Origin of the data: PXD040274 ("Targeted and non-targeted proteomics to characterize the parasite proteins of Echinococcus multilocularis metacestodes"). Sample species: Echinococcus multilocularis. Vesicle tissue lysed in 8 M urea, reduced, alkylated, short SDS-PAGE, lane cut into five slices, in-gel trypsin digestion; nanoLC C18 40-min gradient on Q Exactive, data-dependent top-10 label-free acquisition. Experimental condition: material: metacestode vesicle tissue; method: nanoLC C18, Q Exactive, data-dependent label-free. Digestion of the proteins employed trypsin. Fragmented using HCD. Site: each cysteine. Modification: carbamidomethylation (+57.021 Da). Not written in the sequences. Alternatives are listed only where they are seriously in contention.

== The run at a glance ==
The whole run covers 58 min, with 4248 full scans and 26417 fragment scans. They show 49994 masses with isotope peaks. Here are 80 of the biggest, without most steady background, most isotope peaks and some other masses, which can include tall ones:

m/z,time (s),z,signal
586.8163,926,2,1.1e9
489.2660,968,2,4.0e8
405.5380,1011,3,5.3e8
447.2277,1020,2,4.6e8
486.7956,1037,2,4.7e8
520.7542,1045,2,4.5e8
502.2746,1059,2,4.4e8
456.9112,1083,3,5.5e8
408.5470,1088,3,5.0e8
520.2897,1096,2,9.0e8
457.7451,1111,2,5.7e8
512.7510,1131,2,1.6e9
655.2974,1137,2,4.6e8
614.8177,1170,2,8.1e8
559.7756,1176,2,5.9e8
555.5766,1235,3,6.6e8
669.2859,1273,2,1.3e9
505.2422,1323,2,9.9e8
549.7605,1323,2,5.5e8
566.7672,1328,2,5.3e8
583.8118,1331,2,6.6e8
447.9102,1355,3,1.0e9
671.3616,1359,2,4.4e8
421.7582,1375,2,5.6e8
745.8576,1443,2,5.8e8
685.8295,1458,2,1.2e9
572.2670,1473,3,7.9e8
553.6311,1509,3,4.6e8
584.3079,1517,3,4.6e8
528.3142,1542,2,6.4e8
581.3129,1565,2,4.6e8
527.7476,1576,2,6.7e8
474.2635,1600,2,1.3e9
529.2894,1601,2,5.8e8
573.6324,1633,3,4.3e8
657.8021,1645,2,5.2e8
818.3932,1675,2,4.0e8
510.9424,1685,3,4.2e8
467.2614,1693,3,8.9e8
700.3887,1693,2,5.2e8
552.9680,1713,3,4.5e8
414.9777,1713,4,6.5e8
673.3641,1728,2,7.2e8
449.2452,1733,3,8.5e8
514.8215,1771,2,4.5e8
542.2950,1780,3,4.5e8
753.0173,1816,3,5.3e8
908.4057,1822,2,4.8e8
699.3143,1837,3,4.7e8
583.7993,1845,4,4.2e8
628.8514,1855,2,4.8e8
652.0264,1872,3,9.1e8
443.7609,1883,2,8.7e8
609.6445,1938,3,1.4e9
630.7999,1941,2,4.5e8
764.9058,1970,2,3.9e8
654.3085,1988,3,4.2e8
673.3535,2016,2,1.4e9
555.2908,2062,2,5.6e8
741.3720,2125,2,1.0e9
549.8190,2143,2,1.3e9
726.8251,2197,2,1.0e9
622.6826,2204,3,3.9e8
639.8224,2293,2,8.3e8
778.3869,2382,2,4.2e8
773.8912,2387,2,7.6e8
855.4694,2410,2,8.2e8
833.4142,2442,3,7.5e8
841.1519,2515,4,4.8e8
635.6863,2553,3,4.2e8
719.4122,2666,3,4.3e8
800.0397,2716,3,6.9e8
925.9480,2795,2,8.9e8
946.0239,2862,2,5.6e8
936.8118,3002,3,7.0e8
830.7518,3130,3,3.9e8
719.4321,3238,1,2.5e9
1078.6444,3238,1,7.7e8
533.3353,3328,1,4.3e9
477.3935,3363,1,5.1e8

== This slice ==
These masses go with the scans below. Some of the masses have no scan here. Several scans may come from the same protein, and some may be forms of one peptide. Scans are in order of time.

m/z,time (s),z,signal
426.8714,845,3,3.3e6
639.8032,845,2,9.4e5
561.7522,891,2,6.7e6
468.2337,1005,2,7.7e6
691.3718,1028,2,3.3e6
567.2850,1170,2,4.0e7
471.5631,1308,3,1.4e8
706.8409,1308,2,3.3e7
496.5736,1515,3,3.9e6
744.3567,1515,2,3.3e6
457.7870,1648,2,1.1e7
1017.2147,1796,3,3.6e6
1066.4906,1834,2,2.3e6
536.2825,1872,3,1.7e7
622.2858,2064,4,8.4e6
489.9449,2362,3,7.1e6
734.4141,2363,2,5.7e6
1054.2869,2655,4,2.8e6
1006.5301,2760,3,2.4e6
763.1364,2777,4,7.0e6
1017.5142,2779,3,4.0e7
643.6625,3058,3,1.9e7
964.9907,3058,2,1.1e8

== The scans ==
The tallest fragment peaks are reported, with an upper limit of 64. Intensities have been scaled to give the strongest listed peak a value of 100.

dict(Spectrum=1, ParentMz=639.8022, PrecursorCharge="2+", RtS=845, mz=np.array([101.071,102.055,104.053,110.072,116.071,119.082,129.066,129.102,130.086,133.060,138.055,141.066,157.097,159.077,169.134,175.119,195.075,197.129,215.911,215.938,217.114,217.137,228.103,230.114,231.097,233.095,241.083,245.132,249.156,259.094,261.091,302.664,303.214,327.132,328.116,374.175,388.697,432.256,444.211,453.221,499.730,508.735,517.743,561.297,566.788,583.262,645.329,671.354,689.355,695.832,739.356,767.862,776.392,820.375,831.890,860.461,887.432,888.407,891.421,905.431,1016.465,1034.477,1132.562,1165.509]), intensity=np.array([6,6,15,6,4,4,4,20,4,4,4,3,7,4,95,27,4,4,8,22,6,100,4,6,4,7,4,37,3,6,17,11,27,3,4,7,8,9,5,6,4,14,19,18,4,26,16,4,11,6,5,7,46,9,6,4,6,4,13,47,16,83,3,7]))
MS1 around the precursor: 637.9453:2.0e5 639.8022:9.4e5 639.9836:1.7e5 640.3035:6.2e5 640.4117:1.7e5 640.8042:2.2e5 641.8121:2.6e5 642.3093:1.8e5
Fragment ions: 175.12 -> y1 +R | 303.21 -> y2 +K | 432.26 -> y3 +E | 561.30 -> y4 +E | 689.36 -> y5 +Q | 776.39 -> y6 +S | 388.70 -> y6^2+ | 905.43 -> y7 +E | 453.22 -> y7^2+ | 1034.48 -> y8 +E | 517.74 -> y8^2+ | 1165.51 -> y9 +M | 583.26 -> y9^2+ | 245.13 -> b2 +LM | 374.18 -> b3 +E | 671.35 -> y5-18 | 887.43 -> y7-18 | 888.41 -> y7-17 | 444.21 -> y7-18^2+ | 1016.47 -> y8-18 | 508.74 -> y8-18^2+ | 217.14 -> a2 | 231.10 -> int. EE-28 | 233.10 -> int. ME-28 | 241.08 -> int. EE-18 | 259.09 -> int. EE | 261.09 -> int. ME | 101.07 -> Imm-Q | 102.06 -> Imm-E | 104.05 -> Imm-M
Proposed peptide: LMEESQEEKR
Match probability: 99%
From: dynamin GTPase (EmuJ_000105900, A0A087VYT3)

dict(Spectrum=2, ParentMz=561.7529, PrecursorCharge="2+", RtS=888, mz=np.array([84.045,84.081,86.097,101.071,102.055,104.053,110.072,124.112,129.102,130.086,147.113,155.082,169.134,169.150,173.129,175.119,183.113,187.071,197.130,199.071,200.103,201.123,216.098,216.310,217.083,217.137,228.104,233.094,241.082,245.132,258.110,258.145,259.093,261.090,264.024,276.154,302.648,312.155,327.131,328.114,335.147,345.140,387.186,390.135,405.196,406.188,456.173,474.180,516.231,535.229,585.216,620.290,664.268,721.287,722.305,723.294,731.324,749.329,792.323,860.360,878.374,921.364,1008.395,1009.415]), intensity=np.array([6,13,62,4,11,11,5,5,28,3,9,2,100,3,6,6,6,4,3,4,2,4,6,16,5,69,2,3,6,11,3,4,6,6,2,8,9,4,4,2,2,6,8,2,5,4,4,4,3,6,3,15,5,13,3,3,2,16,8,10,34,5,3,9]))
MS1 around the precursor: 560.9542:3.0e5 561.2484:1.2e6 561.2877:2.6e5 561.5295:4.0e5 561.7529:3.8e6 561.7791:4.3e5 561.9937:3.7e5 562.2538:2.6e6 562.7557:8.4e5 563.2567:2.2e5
Compared with scan 1, the neutral mass is about 156.10 Da lighter. Shared peaks include scan 1's b2. Moved by the same mass: that scan's y2 to 147.11 (y1 here), y3 to 276.15 (y2 here), y4 to 405.20 (y3 here), y6 to 620.29 (y5 here), y7 to 749.33 (y6 here).
Fragment ions: 147.11 -> y1 +K | 276.15 -> y2 +E | 405.20 -> y3 +E | 620.29 -> y5 +SQ | 749.33 -> y6 +E | 878.37 -> y7 +E | 1009.42 -> y8 +M | 245.13 -> b2 +LM | 129.10 -> y1-18 | 130.09 -> y1-17 | 258.15 -> y2-18 | 387.19 -> y3-18 | 516.23 -> y4-17 | 731.32 -> y6-18 | 860.36 -> y7-18 | 217.14 -> a2 | 199.07 -> int. ES-18 | 216.10 -> int. SQ | 217.08 -> int. ES | 233.09 -> int. ME-28 | 241.08 -> int. EE-18 | 258.11 -> int. QE | 259.09 -> int. EE | 261.09 -> int. ME | 327.13 -> int. ESQ-18 | 345.14 -> int. ESQ | 390.14 -> int. MEE | 474.18 -> int. EESQ | 84.05 -> Imm-E-18 | 84.08 -> Imm-K-17 | 86.10 -> Imm-L/I | 101.07 -> Imm-Q | 102.06 -> Imm-E | 104.05 -> Imm-M
Proposed peptide: LMEESQEEK
Match probability: 99%
From: dynamin GTPase (EmuJ_000105900, A0A087VYT3)

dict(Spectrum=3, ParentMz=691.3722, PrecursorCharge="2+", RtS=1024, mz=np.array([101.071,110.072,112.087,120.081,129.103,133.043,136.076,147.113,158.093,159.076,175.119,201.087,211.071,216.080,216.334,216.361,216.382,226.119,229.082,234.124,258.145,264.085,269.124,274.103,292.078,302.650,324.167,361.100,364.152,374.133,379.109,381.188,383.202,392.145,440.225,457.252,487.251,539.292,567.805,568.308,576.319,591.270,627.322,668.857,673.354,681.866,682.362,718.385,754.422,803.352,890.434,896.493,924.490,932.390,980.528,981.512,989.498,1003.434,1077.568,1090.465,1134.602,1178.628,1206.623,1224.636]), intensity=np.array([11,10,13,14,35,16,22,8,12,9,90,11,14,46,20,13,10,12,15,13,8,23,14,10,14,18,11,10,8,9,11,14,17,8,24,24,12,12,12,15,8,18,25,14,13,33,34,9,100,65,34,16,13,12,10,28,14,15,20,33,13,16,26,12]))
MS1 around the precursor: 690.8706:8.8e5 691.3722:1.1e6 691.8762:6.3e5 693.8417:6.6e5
Fragment ions: 175.12 -> y1 +R | 457.25 -> y4 +GPQ | 754.42 -> y7 +PSI | 576.32 -> y11^2+ | 627.32 -> b7 | 924.49 -> b10 +PSI | 981.51 -> b11 +G | 1206.62 -> b13 +PQ | 158.09 -> y1-17 | 383.20 -> y3-17 | 440.23 -> y4-17 | 980.53 -> y9-17 | 539.29 -> y10-17^2+ | 1134.60 -> y11-17 | 567.81 -> y11-17^2+ | 269.12 -> b4-18 | 101.07 -> a2 | 896.49 -> a10 | 1178.63 -> a13 | 681.87 -> p-18^2+ | 682.36 -> p-17^2+ | 159.08 -> int. GT | 226.12 -> int. PQ | 258.15 -> int. SIG | 112.09 -> Imm-R-17 | 568.31 -> y11-17^2+ M+1
Proposed peptide: AGTGPSRPSIGPQR at M+1
Match probability: 90%
From: dynamin GTPase (EmuJ_000105900, A0A087VYT3)

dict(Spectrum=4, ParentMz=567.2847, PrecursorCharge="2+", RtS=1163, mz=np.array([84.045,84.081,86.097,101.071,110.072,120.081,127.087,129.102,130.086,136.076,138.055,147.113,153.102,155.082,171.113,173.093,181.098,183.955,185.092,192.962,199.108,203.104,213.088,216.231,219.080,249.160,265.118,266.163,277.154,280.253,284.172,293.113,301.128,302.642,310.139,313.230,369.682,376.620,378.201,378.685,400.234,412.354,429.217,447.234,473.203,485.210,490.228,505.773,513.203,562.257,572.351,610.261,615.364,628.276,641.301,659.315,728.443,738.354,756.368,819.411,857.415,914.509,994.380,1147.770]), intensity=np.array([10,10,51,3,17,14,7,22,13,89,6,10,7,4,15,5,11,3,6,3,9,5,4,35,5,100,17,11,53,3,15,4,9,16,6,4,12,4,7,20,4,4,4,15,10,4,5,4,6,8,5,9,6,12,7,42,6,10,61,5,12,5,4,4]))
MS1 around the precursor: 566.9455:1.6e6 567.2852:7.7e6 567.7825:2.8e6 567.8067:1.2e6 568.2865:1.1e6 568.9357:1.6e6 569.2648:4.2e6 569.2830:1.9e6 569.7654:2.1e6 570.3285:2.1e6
Fragment ions: 147.11 -> y1 +K | 284.17 -> y2 +H | 447.23 -> y3 +Y | 562.26 -> y4 +D | 659.32 -> y5 +P | 756.37 -> y6 +P | 378.69 -> y6^2+ | 857.42 -> y7 +T | 277.15 -> b2 +LY | 378.20 -> b3 +T | 129.10 -> y1-18 | 130.09 -> y1-17 | 266.16 -> y2-18 | 641.30 -> y5-18 | 738.35 -> y6-18 | 369.68 -> y6-18^2+ | 249.16 -> a2 | 171.11 -> int. TP-28 | 181.10 -> int. TP-18 | 185.09 -> int. PD-28 | 199.11 -> int. TP | 213.09 -> int. PD | 265.12 -> int. YT | 301.13 -> int. YH | 310.14 -> int. PPD | 473.20 -> int. PPDY | 610.26 -> int. PPDYH | 84.08 -> Imm-K-17 | 86.10 -> Imm-L/I | 110.07 -> Imm-H | 136.08 -> Imm-Y
Proposed peptide: LYTPPDYHK
Match probability: 99%
From: Eukaryotic translation elongation factor 1 (EmuJ_000113800, A0A087VYS3)

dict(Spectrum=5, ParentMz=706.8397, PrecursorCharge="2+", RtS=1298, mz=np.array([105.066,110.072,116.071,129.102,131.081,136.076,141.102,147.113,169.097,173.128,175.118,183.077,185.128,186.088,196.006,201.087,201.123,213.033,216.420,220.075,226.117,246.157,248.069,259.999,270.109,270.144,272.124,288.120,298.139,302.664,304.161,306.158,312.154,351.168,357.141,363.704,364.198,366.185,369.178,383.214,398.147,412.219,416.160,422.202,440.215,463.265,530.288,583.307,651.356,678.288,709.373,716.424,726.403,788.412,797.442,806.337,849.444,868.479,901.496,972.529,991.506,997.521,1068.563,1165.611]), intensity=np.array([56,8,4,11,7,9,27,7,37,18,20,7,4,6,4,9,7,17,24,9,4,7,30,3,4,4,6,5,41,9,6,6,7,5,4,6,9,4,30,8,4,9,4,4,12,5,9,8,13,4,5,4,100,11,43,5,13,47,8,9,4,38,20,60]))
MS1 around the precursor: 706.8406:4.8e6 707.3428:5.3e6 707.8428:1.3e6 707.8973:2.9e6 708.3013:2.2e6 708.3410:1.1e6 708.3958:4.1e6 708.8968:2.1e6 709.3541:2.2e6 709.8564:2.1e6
Fragment ions: 175.12 -> y1 +R | 246.16 -> y2 +A | 383.21 -> y3 +H | 530.29 -> y4 +F | 726.40 -> y6 +PV | 363.70 -> y6^2+ | 797.44 -> y7 +A | 868.48 -> y8 +A | 997.52 -> y9 +E | 1068.56 -> y10 +A | 1165.61 -> y11 +P | 583.31 -> y11^2+ | 248.07 -> b2 +SC | 416.16 -> b4 +PA | 366.19 -> y3-17 | 709.37 -> y6-17 | 398.15 -> b4-18 | 220.08 -> a2 | 141.10 -> int. PA-28 | 169.10 -> int. PA | 183.08 -> int. AE-18 | 201.09 -> int. AE | 272.12 -> int. AEA | 298.14 -> int. PAE | 369.18 -> int. PAEA | 440.22 -> int. PAEAA | 110.07 -> Imm-H
Proposed peptide: SCPAEAAPVFHAR
Match probability: 99%
From: Eukaryotic translation elongation factor 1 (EmuJ_000113800, A0A087VYS3)

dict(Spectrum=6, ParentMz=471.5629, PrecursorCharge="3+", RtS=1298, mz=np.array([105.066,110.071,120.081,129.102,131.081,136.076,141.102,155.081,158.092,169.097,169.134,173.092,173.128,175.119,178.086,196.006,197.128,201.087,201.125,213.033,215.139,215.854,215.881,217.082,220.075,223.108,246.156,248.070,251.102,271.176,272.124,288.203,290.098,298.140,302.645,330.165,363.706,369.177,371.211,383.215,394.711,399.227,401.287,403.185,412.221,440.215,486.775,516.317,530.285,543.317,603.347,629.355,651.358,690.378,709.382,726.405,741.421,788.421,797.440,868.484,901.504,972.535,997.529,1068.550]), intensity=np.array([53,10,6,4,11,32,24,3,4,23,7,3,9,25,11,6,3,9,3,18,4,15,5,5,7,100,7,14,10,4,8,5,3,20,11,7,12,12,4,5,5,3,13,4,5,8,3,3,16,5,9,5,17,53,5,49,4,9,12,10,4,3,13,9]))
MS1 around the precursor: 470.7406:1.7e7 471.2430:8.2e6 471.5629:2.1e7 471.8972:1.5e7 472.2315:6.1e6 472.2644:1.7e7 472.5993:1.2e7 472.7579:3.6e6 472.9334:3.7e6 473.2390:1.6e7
Same neutral mass as scan 5, in a different charge state and at about the same time. Shared peaks include that scan's y3, y4, y6, y6^2+, y7, y8, y9 and y10.
Fragment ions: 175.12 -> y1 +R | 246.16 -> y2 +A | 383.22 -> y3 +H | 530.29 -> y4 +F | 629.36 -> y5 +V | 726.41 -> y6 +P | 363.71 -> y6^2+ | 797.44 -> y7 +A | 399.23 -> y7^2+ | 868.48 -> y8 +A | 997.53 -> y9 +E | 1068.55 -> y10 +A | 248.07 -> b2 +SC | 158.09 -> y1-17 | 709.38 -> y6-17 | 220.08 -> a2 | 272.12 -> int. AEA | 298.14 -> int. PAE | 369.18 -> int. PAEA | 440.22 -> int. PAEAA | 110.07 -> Imm-H | 120.08 -> Imm-F
Proposed peptide: SCPAEAAPVFHAR
Match probability: 99%
From: Eukaryotic translation elongation factor 1 (EmuJ_000113800, A0A087VYS3)
Looks chimeric with: ISELALHYANKR, charge 3, m/z 472.27; its peaks: 201.13 -> b2 | 330.17 -> b3 | 651.36 -> y5 | 788.42 -> y6 | 901.50 -> y7 | 972.54 -> y8

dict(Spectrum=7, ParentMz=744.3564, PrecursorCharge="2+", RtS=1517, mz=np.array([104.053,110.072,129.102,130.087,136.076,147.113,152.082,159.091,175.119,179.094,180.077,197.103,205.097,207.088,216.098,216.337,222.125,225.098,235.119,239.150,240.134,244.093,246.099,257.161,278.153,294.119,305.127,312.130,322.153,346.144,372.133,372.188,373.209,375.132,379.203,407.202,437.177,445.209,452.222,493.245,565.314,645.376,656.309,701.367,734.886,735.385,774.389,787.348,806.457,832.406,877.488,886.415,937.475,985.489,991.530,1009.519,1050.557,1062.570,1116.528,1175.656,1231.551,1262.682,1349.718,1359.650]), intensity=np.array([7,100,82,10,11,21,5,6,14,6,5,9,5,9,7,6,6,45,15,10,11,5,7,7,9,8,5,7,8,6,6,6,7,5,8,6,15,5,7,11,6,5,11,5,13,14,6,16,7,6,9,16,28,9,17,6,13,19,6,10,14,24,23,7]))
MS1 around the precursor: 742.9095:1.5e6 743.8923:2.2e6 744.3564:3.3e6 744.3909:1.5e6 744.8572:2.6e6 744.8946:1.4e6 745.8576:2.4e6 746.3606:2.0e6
Fragment ions: 147.11 -> y1 +K | 278.15 -> y2 +M | 379.20 -> y3 +T | 493.25 -> y4 +N | 656.31 -> y5 +Y | 787.35 -> y6 +M | 886.42 -> y7 +V | 985.49 -> y8 +V | 1116.53 -> y9 +M | 1231.55 -> y10 +D | 257.16 -> b2 +KQ | 372.19 -> b3 +D | 701.37 -> b6 +MVV | 832.41 -> b7 +M | 129.10 -> y1-18 | 130.09 -> y1-17 | 239.15 -> b2-18 | 240.13 -> b2-17 | 346.14 -> int. DMV | 375.13 -> int. QDM | 445.21 -> int. DMVV | 104.05 -> Imm-M | 136.08 -> Imm-Y
Proposed peptide: KQDMVVMYNTMK
Match probability: 99%
From: dynamin GTPase (EmuJ_000105900, A0A087VYT3)

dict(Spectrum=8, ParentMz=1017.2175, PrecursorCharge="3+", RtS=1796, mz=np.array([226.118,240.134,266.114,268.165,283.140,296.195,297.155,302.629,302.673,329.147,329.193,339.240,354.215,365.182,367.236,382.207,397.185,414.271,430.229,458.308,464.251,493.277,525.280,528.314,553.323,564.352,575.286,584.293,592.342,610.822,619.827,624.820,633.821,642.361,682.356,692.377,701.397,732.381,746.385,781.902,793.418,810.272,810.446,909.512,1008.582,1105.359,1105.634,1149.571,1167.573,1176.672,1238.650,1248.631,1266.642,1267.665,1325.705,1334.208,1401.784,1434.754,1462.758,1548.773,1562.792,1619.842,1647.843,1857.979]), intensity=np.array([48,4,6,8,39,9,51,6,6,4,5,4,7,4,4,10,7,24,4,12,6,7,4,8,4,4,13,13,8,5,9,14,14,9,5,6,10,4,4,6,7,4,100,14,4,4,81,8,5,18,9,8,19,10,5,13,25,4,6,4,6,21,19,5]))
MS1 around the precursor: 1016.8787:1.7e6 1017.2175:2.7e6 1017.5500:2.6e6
Fragment ions: 414.27 -> y4 | 528.31 -> y5 +N | 642.36 -> y6 +N | 810.45 -> y8 +PA | 909.51 -> y9 +V | 1008.58 -> y10 +V | 1105.63 -> y11 +P | 553.32 -> y11^2+ | 1176.67 -> y12 +A | 1401.78 -> y14 +PQ | 701.40 -> y14^2+ | 1334.21 -> y27^2+ | 283.14 -> b3 +NAP | 382.21 -> b4 +V | 1548.77 -> b16 | 1647.84 -> b17 +V | 793.42 -> y8-17 | 1325.71 -> y27-17^2+ | 266.11 -> b3-17 | 365.18 -> b4-17 | 354.22 -> a4 | 1619.84 -> a17 | 226.12 -> int. PQ | 268.17 -> int. APV | 296.20 -> int. PVV | 297.16 -> int. PQA | 367.24 -> int. APVV | 397.19 -> int. PANN | 493.28 -> int. PQAPV | 525.28 -> int. PPSSR | 592.34 -> int. PQAPVV
Proposed peptide: NAPVPPSSRPLNSSGSVPQAPVVPANNPGLK at M+1
Match probability: 90%
From: dynamin GTPase (EmuJ_000105900, A0A087VYT3)

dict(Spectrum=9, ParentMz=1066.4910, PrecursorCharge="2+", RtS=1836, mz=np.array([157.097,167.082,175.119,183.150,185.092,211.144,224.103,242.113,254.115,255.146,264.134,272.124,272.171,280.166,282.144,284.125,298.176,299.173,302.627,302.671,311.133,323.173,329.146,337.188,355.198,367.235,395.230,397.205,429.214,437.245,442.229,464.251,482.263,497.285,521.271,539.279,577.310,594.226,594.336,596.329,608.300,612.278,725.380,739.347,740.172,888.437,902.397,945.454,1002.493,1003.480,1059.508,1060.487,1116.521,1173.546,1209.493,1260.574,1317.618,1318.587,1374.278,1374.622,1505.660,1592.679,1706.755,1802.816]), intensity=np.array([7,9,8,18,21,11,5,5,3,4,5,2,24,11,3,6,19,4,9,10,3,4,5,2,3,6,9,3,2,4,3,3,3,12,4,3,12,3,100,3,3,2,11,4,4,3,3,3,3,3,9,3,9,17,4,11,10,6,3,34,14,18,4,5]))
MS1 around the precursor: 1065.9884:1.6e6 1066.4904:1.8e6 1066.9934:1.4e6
Fragment ions: 175.12 -> y1 +R | 272.17 -> y2 +P | 497.29 -> y4 +PQ | 594.34 -> y5 +P | 725.38 -> y6 +M | 888.44 -> y7 +Y | 945.45 -> y8 +G | 1002.49 -> y9 +G | 1059.51 -> y10 +G | 1116.52 -> y11 +G | 1173.55 -> y12 +G | 1260.57 -> y13 +S | 1317.62 -> y14 +G | 1374.62 -> y15 +G | 1505.66 -> y16 +M | 1592.68 -> y17 +S | 1802.82 -> y19 +PL | 242.11 -> b3 +GSP | 329.15 -> b4 +S | 539.28 -> b6 +PL | 255.15 -> y2-17 | 577.31 -> y5-17 | 224.10 -> b3-18 | 311.13 -> b4-18 | 521.27 -> b6-18 | 608.30 -> b7-18 | 739.35 -> b8-18 | 157.10 -> int. SP-28 | 167.08 -> int. SP-18 | 183.15 -> int. PL-28 | 185.09 -> int. SP | 211.14 -> int. PL | 254.12 -> int. SPS-18 | 264.13 -> int. PSP-18 | 272.12 -> int. SPS | 280.17 -> int. SPL-18 | 282.14 -> int. PSP | 298.18 -> int. SPL | 323.17 -> int. PPQ | 395.23 -> int. PSPL | 429.21 -> int. PLSM | 482.26 -> int. PSPLS
Proposed peptide: GSPSPLSMGGSGGGGGYMPPQPR at M+1
Match probability: 99%
From: dynamin GTPase (EmuJ_000105900, A0A087VYT3)

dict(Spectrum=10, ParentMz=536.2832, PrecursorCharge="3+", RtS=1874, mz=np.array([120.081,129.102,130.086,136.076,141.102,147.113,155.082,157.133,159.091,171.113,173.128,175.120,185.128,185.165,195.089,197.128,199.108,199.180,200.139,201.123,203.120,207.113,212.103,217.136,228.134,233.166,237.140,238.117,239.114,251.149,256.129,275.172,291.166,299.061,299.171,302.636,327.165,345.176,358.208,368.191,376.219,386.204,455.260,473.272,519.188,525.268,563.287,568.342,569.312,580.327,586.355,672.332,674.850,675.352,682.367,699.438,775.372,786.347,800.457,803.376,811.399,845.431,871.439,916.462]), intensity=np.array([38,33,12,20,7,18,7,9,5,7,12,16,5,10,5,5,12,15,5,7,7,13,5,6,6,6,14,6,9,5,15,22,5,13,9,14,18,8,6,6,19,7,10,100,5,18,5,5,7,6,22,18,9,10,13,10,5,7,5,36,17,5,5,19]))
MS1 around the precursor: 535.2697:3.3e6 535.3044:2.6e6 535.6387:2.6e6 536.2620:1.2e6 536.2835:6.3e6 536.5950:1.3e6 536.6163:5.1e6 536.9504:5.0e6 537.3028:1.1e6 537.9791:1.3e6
Fragment ions: no assignments
Proposed peptide: unidentified

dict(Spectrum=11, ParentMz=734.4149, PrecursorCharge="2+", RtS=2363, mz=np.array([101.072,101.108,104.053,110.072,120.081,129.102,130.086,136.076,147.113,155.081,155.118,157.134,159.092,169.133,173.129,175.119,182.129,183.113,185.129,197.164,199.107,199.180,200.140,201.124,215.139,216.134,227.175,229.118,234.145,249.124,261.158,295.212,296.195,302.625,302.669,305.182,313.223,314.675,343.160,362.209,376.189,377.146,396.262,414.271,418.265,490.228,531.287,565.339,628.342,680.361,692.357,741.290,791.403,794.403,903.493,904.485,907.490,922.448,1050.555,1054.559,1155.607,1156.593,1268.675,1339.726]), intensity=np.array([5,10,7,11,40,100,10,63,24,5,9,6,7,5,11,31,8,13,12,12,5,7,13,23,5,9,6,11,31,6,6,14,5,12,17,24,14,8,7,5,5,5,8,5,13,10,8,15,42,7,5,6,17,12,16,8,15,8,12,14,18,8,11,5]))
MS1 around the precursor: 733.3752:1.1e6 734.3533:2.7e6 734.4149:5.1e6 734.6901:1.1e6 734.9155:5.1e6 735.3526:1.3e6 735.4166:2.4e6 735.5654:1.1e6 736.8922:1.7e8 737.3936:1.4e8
Fragment ions: 147.11 -> y1 +K | 234.15 -> y2 +S | 305.18 -> y3 +A | 418.27 -> y4 +L | 565.34 -> y5 +F | 680.36 -> y6 +D | 794.40 -> y7 +N | 907.49 -> y8 +L | 1054.56 -> y9 +F | 1155.61 -> y10 +T | 1268.68 -> y11 +L | 1339.73 -> y12 +A | 200.14 -> b2 +KA | 313.22 -> b3 +L | 414.27 -> b4 +T | 903.49 -> b8 | 1050.56 -> b9 +F | 129.10 -> y1-18 | 130.09 -> y1-17 | 216.13 -> y2-18 | 182.13 -> b2-18 | 183.11 -> b2-17 | 295.21 -> b3-18 | 296.20 -> b3-17 | 396.26 -> b4-18 | 101.11 -> a1 | 157.13 -> int. AL-28 | 185.13 -> int. AL | 215.14 -> int. LT | 249.12 -> int. TF | 261.16 -> int. FL | 343.16 -> int. LND | 362.21 -> int. LTF | 376.19 -> int. DFL | 377.15 -> int. NDF | 490.23 -> int. FLND | 120.08 -> Imm-F
Proposed peptide: KALTFLNDFLASK
Match probability: 99%
From: Eukaryotic translation elongation factor 1 (EmuJ_000113800, A0A087VYS3)
Looks chimeric with: DLYANTVLSGGSTMYPGIADR, charge 3, m/z 734.36; its peaks: 175.12 -> y1 | 229.12 -> b2 | 531.29 -> y5 | 628.34 -> y6 | 791.40 -> y7 | 922.45 -> y8

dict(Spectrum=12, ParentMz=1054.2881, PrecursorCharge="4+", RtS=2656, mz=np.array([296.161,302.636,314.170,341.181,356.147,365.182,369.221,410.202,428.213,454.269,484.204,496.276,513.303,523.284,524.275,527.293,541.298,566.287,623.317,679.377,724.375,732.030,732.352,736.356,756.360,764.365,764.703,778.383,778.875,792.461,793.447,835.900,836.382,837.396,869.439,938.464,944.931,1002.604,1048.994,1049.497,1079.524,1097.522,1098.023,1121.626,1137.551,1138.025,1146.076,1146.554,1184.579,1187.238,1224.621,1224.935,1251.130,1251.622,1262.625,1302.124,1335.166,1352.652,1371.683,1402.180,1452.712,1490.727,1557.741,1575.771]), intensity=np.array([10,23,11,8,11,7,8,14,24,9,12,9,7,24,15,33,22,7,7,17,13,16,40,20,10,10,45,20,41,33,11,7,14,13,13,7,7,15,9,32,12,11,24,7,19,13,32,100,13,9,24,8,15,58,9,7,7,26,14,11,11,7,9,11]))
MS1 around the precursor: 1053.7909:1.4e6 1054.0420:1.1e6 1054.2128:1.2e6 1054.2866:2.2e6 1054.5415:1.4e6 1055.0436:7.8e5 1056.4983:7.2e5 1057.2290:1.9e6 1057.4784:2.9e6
Fragment ions: 369.22 -> y3 +PPR | 527.29 -> y5 +GT | 756.36 -> y8 +GGN[+0.9840] | 869.44 -> y9 +I | 778.88 -> y14^2+ | 836.38 -> y15^2+ +D | 1049.50 -> y19^2+ | 1098.02 -> y20^2+ +P | 732.35 -> y20^3+ | 1146.55 -> y21^2+ +P | 764.70 -> y21^3+ | 1251.62 -> y23^2+ +PI | 1302.12 -> y24^2+ +T | 1352.65 -> y25^2+ +T | 1402.18 -> y26^2+ +V | 1452.71 -> y27^2+ +T | 1224.62 -> y34^3+ | 314.17 -> b3 +EAL | 428.21 -> b4 +N | 541.30 -> b5 +I | 1137.55 -> y21-18^2+ | 1138.03 -> y21-17^2+ | 296.16 -> b3-18 | 410.20 -> b4-18 | 523.28 -> b5-18 | 524.28 -> b5-17 | 513.30 -> a5
Proposed peptide: EALNIITDVTTHTVTTPIPPPITDDWRESEIGGN[+0.9840]GTPPR at M+2
Match probability: 90%
From: dynamin GTPase (EmuJ_000105900, A0A087VYT3)

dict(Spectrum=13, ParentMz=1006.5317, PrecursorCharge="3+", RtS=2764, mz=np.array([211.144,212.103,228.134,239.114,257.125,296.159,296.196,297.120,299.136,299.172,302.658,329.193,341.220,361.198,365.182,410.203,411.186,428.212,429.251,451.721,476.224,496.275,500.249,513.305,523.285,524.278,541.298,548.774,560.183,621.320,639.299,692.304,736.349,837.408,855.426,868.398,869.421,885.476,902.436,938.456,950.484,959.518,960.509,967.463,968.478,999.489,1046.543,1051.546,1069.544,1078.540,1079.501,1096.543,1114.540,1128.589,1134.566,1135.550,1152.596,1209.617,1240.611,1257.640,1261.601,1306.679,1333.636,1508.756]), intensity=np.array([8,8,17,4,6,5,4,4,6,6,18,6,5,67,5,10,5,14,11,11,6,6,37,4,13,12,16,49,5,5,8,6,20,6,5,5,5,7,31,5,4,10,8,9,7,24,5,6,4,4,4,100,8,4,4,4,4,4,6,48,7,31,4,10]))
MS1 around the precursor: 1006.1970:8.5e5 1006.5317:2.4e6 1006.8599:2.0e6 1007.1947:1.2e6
Fragment ions: 361.20 -> y2 +WR | 476.22 -> y3 +D | 692.30 -> y5 +TD | 902.44 -> y7 +PI | 451.72 -> y7^2+ | 999.49 -> y8 +P | 500.25 -> y8^2+ | 1096.54 -> y9 +P | 548.77 -> y9^2+ | 1209.62 -> y10 +I | 1306.68 -> y11 +P | 428.21 -> b4 | 541.30 -> b5 +I | 1078.54 -> y9-18 | 296.16 -> b3-18 | 410.20 -> b4-18 | 411.19 -> b4-17 | 523.29 -> b5-18 | 513.31 -> a5 | 211.14 -> int. PI | 228.13 -> int. LN | 239.11 -> int. TH | 299.17 -> int. ALN | 341.22 -> int. LNI | 621.32 -> int. PPPITD | 639.30 -> int. PPITDD
Proposed peptide: EALNIITDVTTHTVTTPIPPPITDDWR at M+1
Match probability: 90%
From: dynamin GTPase (EmuJ_000105900, A0A087VYT3)

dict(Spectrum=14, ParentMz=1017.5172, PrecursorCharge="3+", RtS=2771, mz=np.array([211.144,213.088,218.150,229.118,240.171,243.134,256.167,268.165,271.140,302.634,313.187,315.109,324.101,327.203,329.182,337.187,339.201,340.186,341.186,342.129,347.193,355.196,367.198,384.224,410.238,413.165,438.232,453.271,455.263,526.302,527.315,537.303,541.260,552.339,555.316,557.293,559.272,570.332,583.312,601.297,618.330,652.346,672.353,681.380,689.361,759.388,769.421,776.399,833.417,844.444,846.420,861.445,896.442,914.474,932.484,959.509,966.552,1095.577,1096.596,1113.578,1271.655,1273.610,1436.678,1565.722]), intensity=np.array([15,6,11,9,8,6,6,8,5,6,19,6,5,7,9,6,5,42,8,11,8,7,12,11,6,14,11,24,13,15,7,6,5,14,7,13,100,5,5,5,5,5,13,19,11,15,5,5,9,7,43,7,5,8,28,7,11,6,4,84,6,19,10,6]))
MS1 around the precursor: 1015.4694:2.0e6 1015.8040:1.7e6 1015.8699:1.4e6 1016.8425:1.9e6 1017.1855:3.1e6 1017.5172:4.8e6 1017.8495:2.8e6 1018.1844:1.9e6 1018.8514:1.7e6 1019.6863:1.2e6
Fragment ions: 218.15 -> y2 +AK | 347.19 -> y3 +E | 559.27 -> y5 +PD | 672.35 -> y6 +L | 759.39 -> y7 +S | 846.42 -> y8 +S | 959.51 -> y9 +I | 1113.58 -> y11 +PG | 557.29 -> y11^2+ | 1273.61 -> y12 +C | 1436.68 -> y13 +Y | 1565.72 -> y14 +E | 313.19 -> b3 +AQL | 384.22 -> b4 +A | 455.26 -> b5 +A | 526.30 -> b6 +A | 689.36 -> b7 +Y | 776.40 -> b8 +S | 833.42 -> b9 +G | 932.48 -> b10 +V | 1271.66 -> b13 +PLE | 329.18 -> y3-18 | 541.26 -> y5-18 | 1095.58 -> y11-18 | 367.20 -> b4-17 | 438.23 -> b5-17 | 914.47 -> b10-18 | 211.14 -> int. PL | 213.09 -> int. PD | 229.12 -> int. VE | 243.13 -> int. LE | 256.17 -> int. LAA | 268.17 -> int. PGI | 324.10 -> int. YC | 327.20 -> int. LAAA | 340.19 -> int. PLE | 342.13 -> int. PDE | 355.20 -> int. PGIS | 413.17 -> int. PDEA | 453.27 -> int. PLEL | 552.34 -> int. PLELV | 555.32 -> int. PGISSL | 681.38 -> int. PLELVE
Proposed peptide: AQLAAAYSGVPLELVEYCPGISSLPDEAK at M+2
Match probability: 99%
From: Eukaryotic translation elongation factor 1 (EmuJ_000113800, A0A087VYS3)

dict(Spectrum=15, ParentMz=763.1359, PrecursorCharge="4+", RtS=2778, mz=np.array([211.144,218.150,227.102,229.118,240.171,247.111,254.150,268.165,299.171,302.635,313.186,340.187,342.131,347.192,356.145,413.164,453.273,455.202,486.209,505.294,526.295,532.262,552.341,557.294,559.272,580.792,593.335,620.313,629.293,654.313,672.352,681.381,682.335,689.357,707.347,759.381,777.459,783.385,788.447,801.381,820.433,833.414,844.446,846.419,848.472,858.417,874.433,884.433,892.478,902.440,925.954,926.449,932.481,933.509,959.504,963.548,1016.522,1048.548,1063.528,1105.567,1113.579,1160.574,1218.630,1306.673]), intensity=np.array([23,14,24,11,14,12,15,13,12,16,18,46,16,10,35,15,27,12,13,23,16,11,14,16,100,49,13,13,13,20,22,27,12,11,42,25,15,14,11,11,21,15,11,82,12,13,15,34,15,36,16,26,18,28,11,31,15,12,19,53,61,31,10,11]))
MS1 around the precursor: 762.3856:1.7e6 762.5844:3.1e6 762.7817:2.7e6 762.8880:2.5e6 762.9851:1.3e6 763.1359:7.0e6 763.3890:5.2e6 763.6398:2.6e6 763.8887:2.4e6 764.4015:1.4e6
Fragment ions: 218.15 -> y2 +AK | 347.19 -> y3 +E | 559.27 -> y5 +PD | 672.35 -> y6 +L | 759.38 -> y7 +S | 846.42 -> y8 +S | 959.50 -> y9 +I | 1016.52 -> y10 +G | 1113.58 -> y11 +P | 557.29 -> y11^2+ | 313.19 -> b3 +AQL | 526.30 -> b6 +AAA | 689.36 -> b7 +Y | 833.41 -> b9 +SG | 932.48 -> b10 +V | 254.15 -> int. GVP | 268.17 -> int. PGI | 340.19 -> int. PLE | 342.13 -> int. PDE | 413.16 -> int. PDEA | 453.27 -> int. PLEL | 552.34 -> int. PLELV | 681.38 -> int. PLELVE
Proposed peptide: AQLAAAYSGVPLELVEYCPGISSLPDEAK at M+1
Match probability: 99%
From: Eukaryotic translation elongation factor 1 (EmuJ_000113800, A0A087VYS3)

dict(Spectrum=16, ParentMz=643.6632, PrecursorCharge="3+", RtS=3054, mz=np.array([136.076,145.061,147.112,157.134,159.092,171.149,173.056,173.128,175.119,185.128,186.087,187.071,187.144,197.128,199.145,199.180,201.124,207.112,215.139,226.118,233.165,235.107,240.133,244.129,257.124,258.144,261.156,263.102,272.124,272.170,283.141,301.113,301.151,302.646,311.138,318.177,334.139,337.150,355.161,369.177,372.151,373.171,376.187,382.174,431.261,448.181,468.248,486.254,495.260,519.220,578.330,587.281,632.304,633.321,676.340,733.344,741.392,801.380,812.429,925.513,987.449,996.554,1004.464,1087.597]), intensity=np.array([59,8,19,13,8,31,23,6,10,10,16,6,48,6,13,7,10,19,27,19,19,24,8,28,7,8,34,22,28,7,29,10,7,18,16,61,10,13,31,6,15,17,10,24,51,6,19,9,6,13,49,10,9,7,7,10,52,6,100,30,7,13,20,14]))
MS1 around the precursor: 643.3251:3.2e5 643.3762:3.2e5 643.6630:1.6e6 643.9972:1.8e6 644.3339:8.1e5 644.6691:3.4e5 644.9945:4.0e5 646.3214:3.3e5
Fragment ions: 147.11 -> y1 +K | 261.16 -> y2 +N | 318.18 -> y3 +G | 431.26 -> y4 +L | 578.33 -> y5 +F | 741.39 -> y6 +Y | 812.43 -> y7 +A | 925.51 -> y8 +I | 996.55 -> y9 +A | 173.06 -> b2 +DG | 272.12 -> b3 +V | 373.17 -> b4 +T | 486.25 -> b5 +L | 633.32 -> b6 +F | 1004.46 -> b10 | 301.15 -> y3-17 | 355.16 -> b4-18 | 468.25 -> b5-18 | 801.38 -> b8-18 | 987.45 -> b10-17 | 145.06 -> a2 | 244.13 -> a3 | 157.13 -> int. AI-28 | 173.13 -> int. VT-28 | 185.13 -> int. AI | 186.09 -> int. AN | 187.07 -> int. DA | 187.14 -> int. TL-28 | 197.13 -> int. TL-18 | 201.12 -> int. VT | 207.11 -> int. AY-28 | 215.14 -> int. TL | 235.11 -> int. AY | 240.13 -> int. GVT-18 | 257.12 -> int. ANA | 258.14 -> int. GVT | 263.10 -> int. FD | 283.14 -> int. YF-28 | 301.11 -> int. DAN | 311.14 -> int. YF | 334.14 -> int. FDA | 372.15 -> int. DANA | 376.19 -> int. LFD | 382.17 -> int. AYF | 448.18 -> int. FDAN | 495.26 -> int. IAYF | 136.08 -> Imm-Y
Proposed peptide: DGVTLFDANAIAYFLGNK
Match probability: 99%
From: Eukaryotic translation elongation factor 1 (EmuJ_000113800, A0A087VYS3)

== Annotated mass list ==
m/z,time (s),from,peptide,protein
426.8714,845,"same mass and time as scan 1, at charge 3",LMEESQEEKR,dynamin GTPase (A0A087VYT3)
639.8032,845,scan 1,LMEESQEEKR,dynamin GTPase (A0A087VYT3)
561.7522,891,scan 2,LMEESQEEK,dynamin GTPase (A0A087VYT3)
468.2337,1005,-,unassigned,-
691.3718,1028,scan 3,AGTGPSRPSIGPQR at M+1,dynamin GTPase (A0A087VYT3)
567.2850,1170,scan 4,LYTPPDYHK,Eukaryotic translation elongation factor 1 (A0A087VYS3)
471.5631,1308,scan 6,SCPAEAAPVFHAR,Eukaryotic translation elongation factor 1 (A0A087VYS3)
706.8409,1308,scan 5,SCPAEAAPVFHAR,Eukaryotic translation elongation factor 1 (A0A087VYS3)
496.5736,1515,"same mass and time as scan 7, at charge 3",KQDMVVMYNTMK,dynamin GTPase (A0A087VYT3)
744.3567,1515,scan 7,KQDMVVMYNTMK,dynamin GTPase (A0A087VYT3)
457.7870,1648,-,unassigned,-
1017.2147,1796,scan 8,NAPVPPSSRPLNSSGSVPQAPVVPANNPGLK at M+1,dynamin GTPase (A0A087VYT3)
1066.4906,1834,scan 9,GSPSPLSMGGSGGGGGYMPPQPR at M+1,dynamin GTPase (A0A087VYT3)
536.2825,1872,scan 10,unassigned,-
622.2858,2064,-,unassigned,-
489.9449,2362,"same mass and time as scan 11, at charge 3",KALTFLNDFLASK,Eukaryotic translation elongation factor 1 (A0A087VYS3)
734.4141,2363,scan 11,KALTFLNDFLASK,Eukaryotic translation elongation factor 1 (A0A087VYS3)
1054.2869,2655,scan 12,EALNIITDVTTHTVTTPIPPPITDDWRESEIGGN[+0.9840]GTPPR at M+2,dynamin GTPase (A0A087VYT3)
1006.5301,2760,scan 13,EALNIITDVTTHTVTTPIPPPITDDWR at M+1,dynamin GTPase (A0A087VYT3)
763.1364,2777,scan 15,AQLAAAYSGVPLELVEYCPGISSLPDEAK at M+1,Eukaryotic translation elongation factor 1 (A0A087VYS3)
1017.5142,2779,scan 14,AQLAAAYSGVPLELVEYCPGISSLPDEAK at M+2,Eukaryotic translation elongation factor 1 (A0A087VYS3)
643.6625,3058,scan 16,DGVTLFDANAIAYFLGNK,Eukaryotic translation elongation factor 1 (A0A087VYS3)
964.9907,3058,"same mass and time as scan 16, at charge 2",DGVTLFDANAIAYFLGNK,Eukaryotic translation elongation factor 1 (A0A087VYS3)

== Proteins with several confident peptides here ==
- Scans 1, 2, 3, 7, 8, 9, 12 and 13: 8 peptides of dynamin GTPase (EmuJ_000105900, A0A087VYT3). These scans cover residues 706-715 and 717-835 of its 890 residues.
- Scans 4, 5, 6, 11, 14, 15 and 16: 5 peptides of Eukaryotic translation elongation factor 1 (EmuJ_000113800, A0A087VYS3). These scans cover residues 7-15, 19-78 and 131-143 of its 420 residues.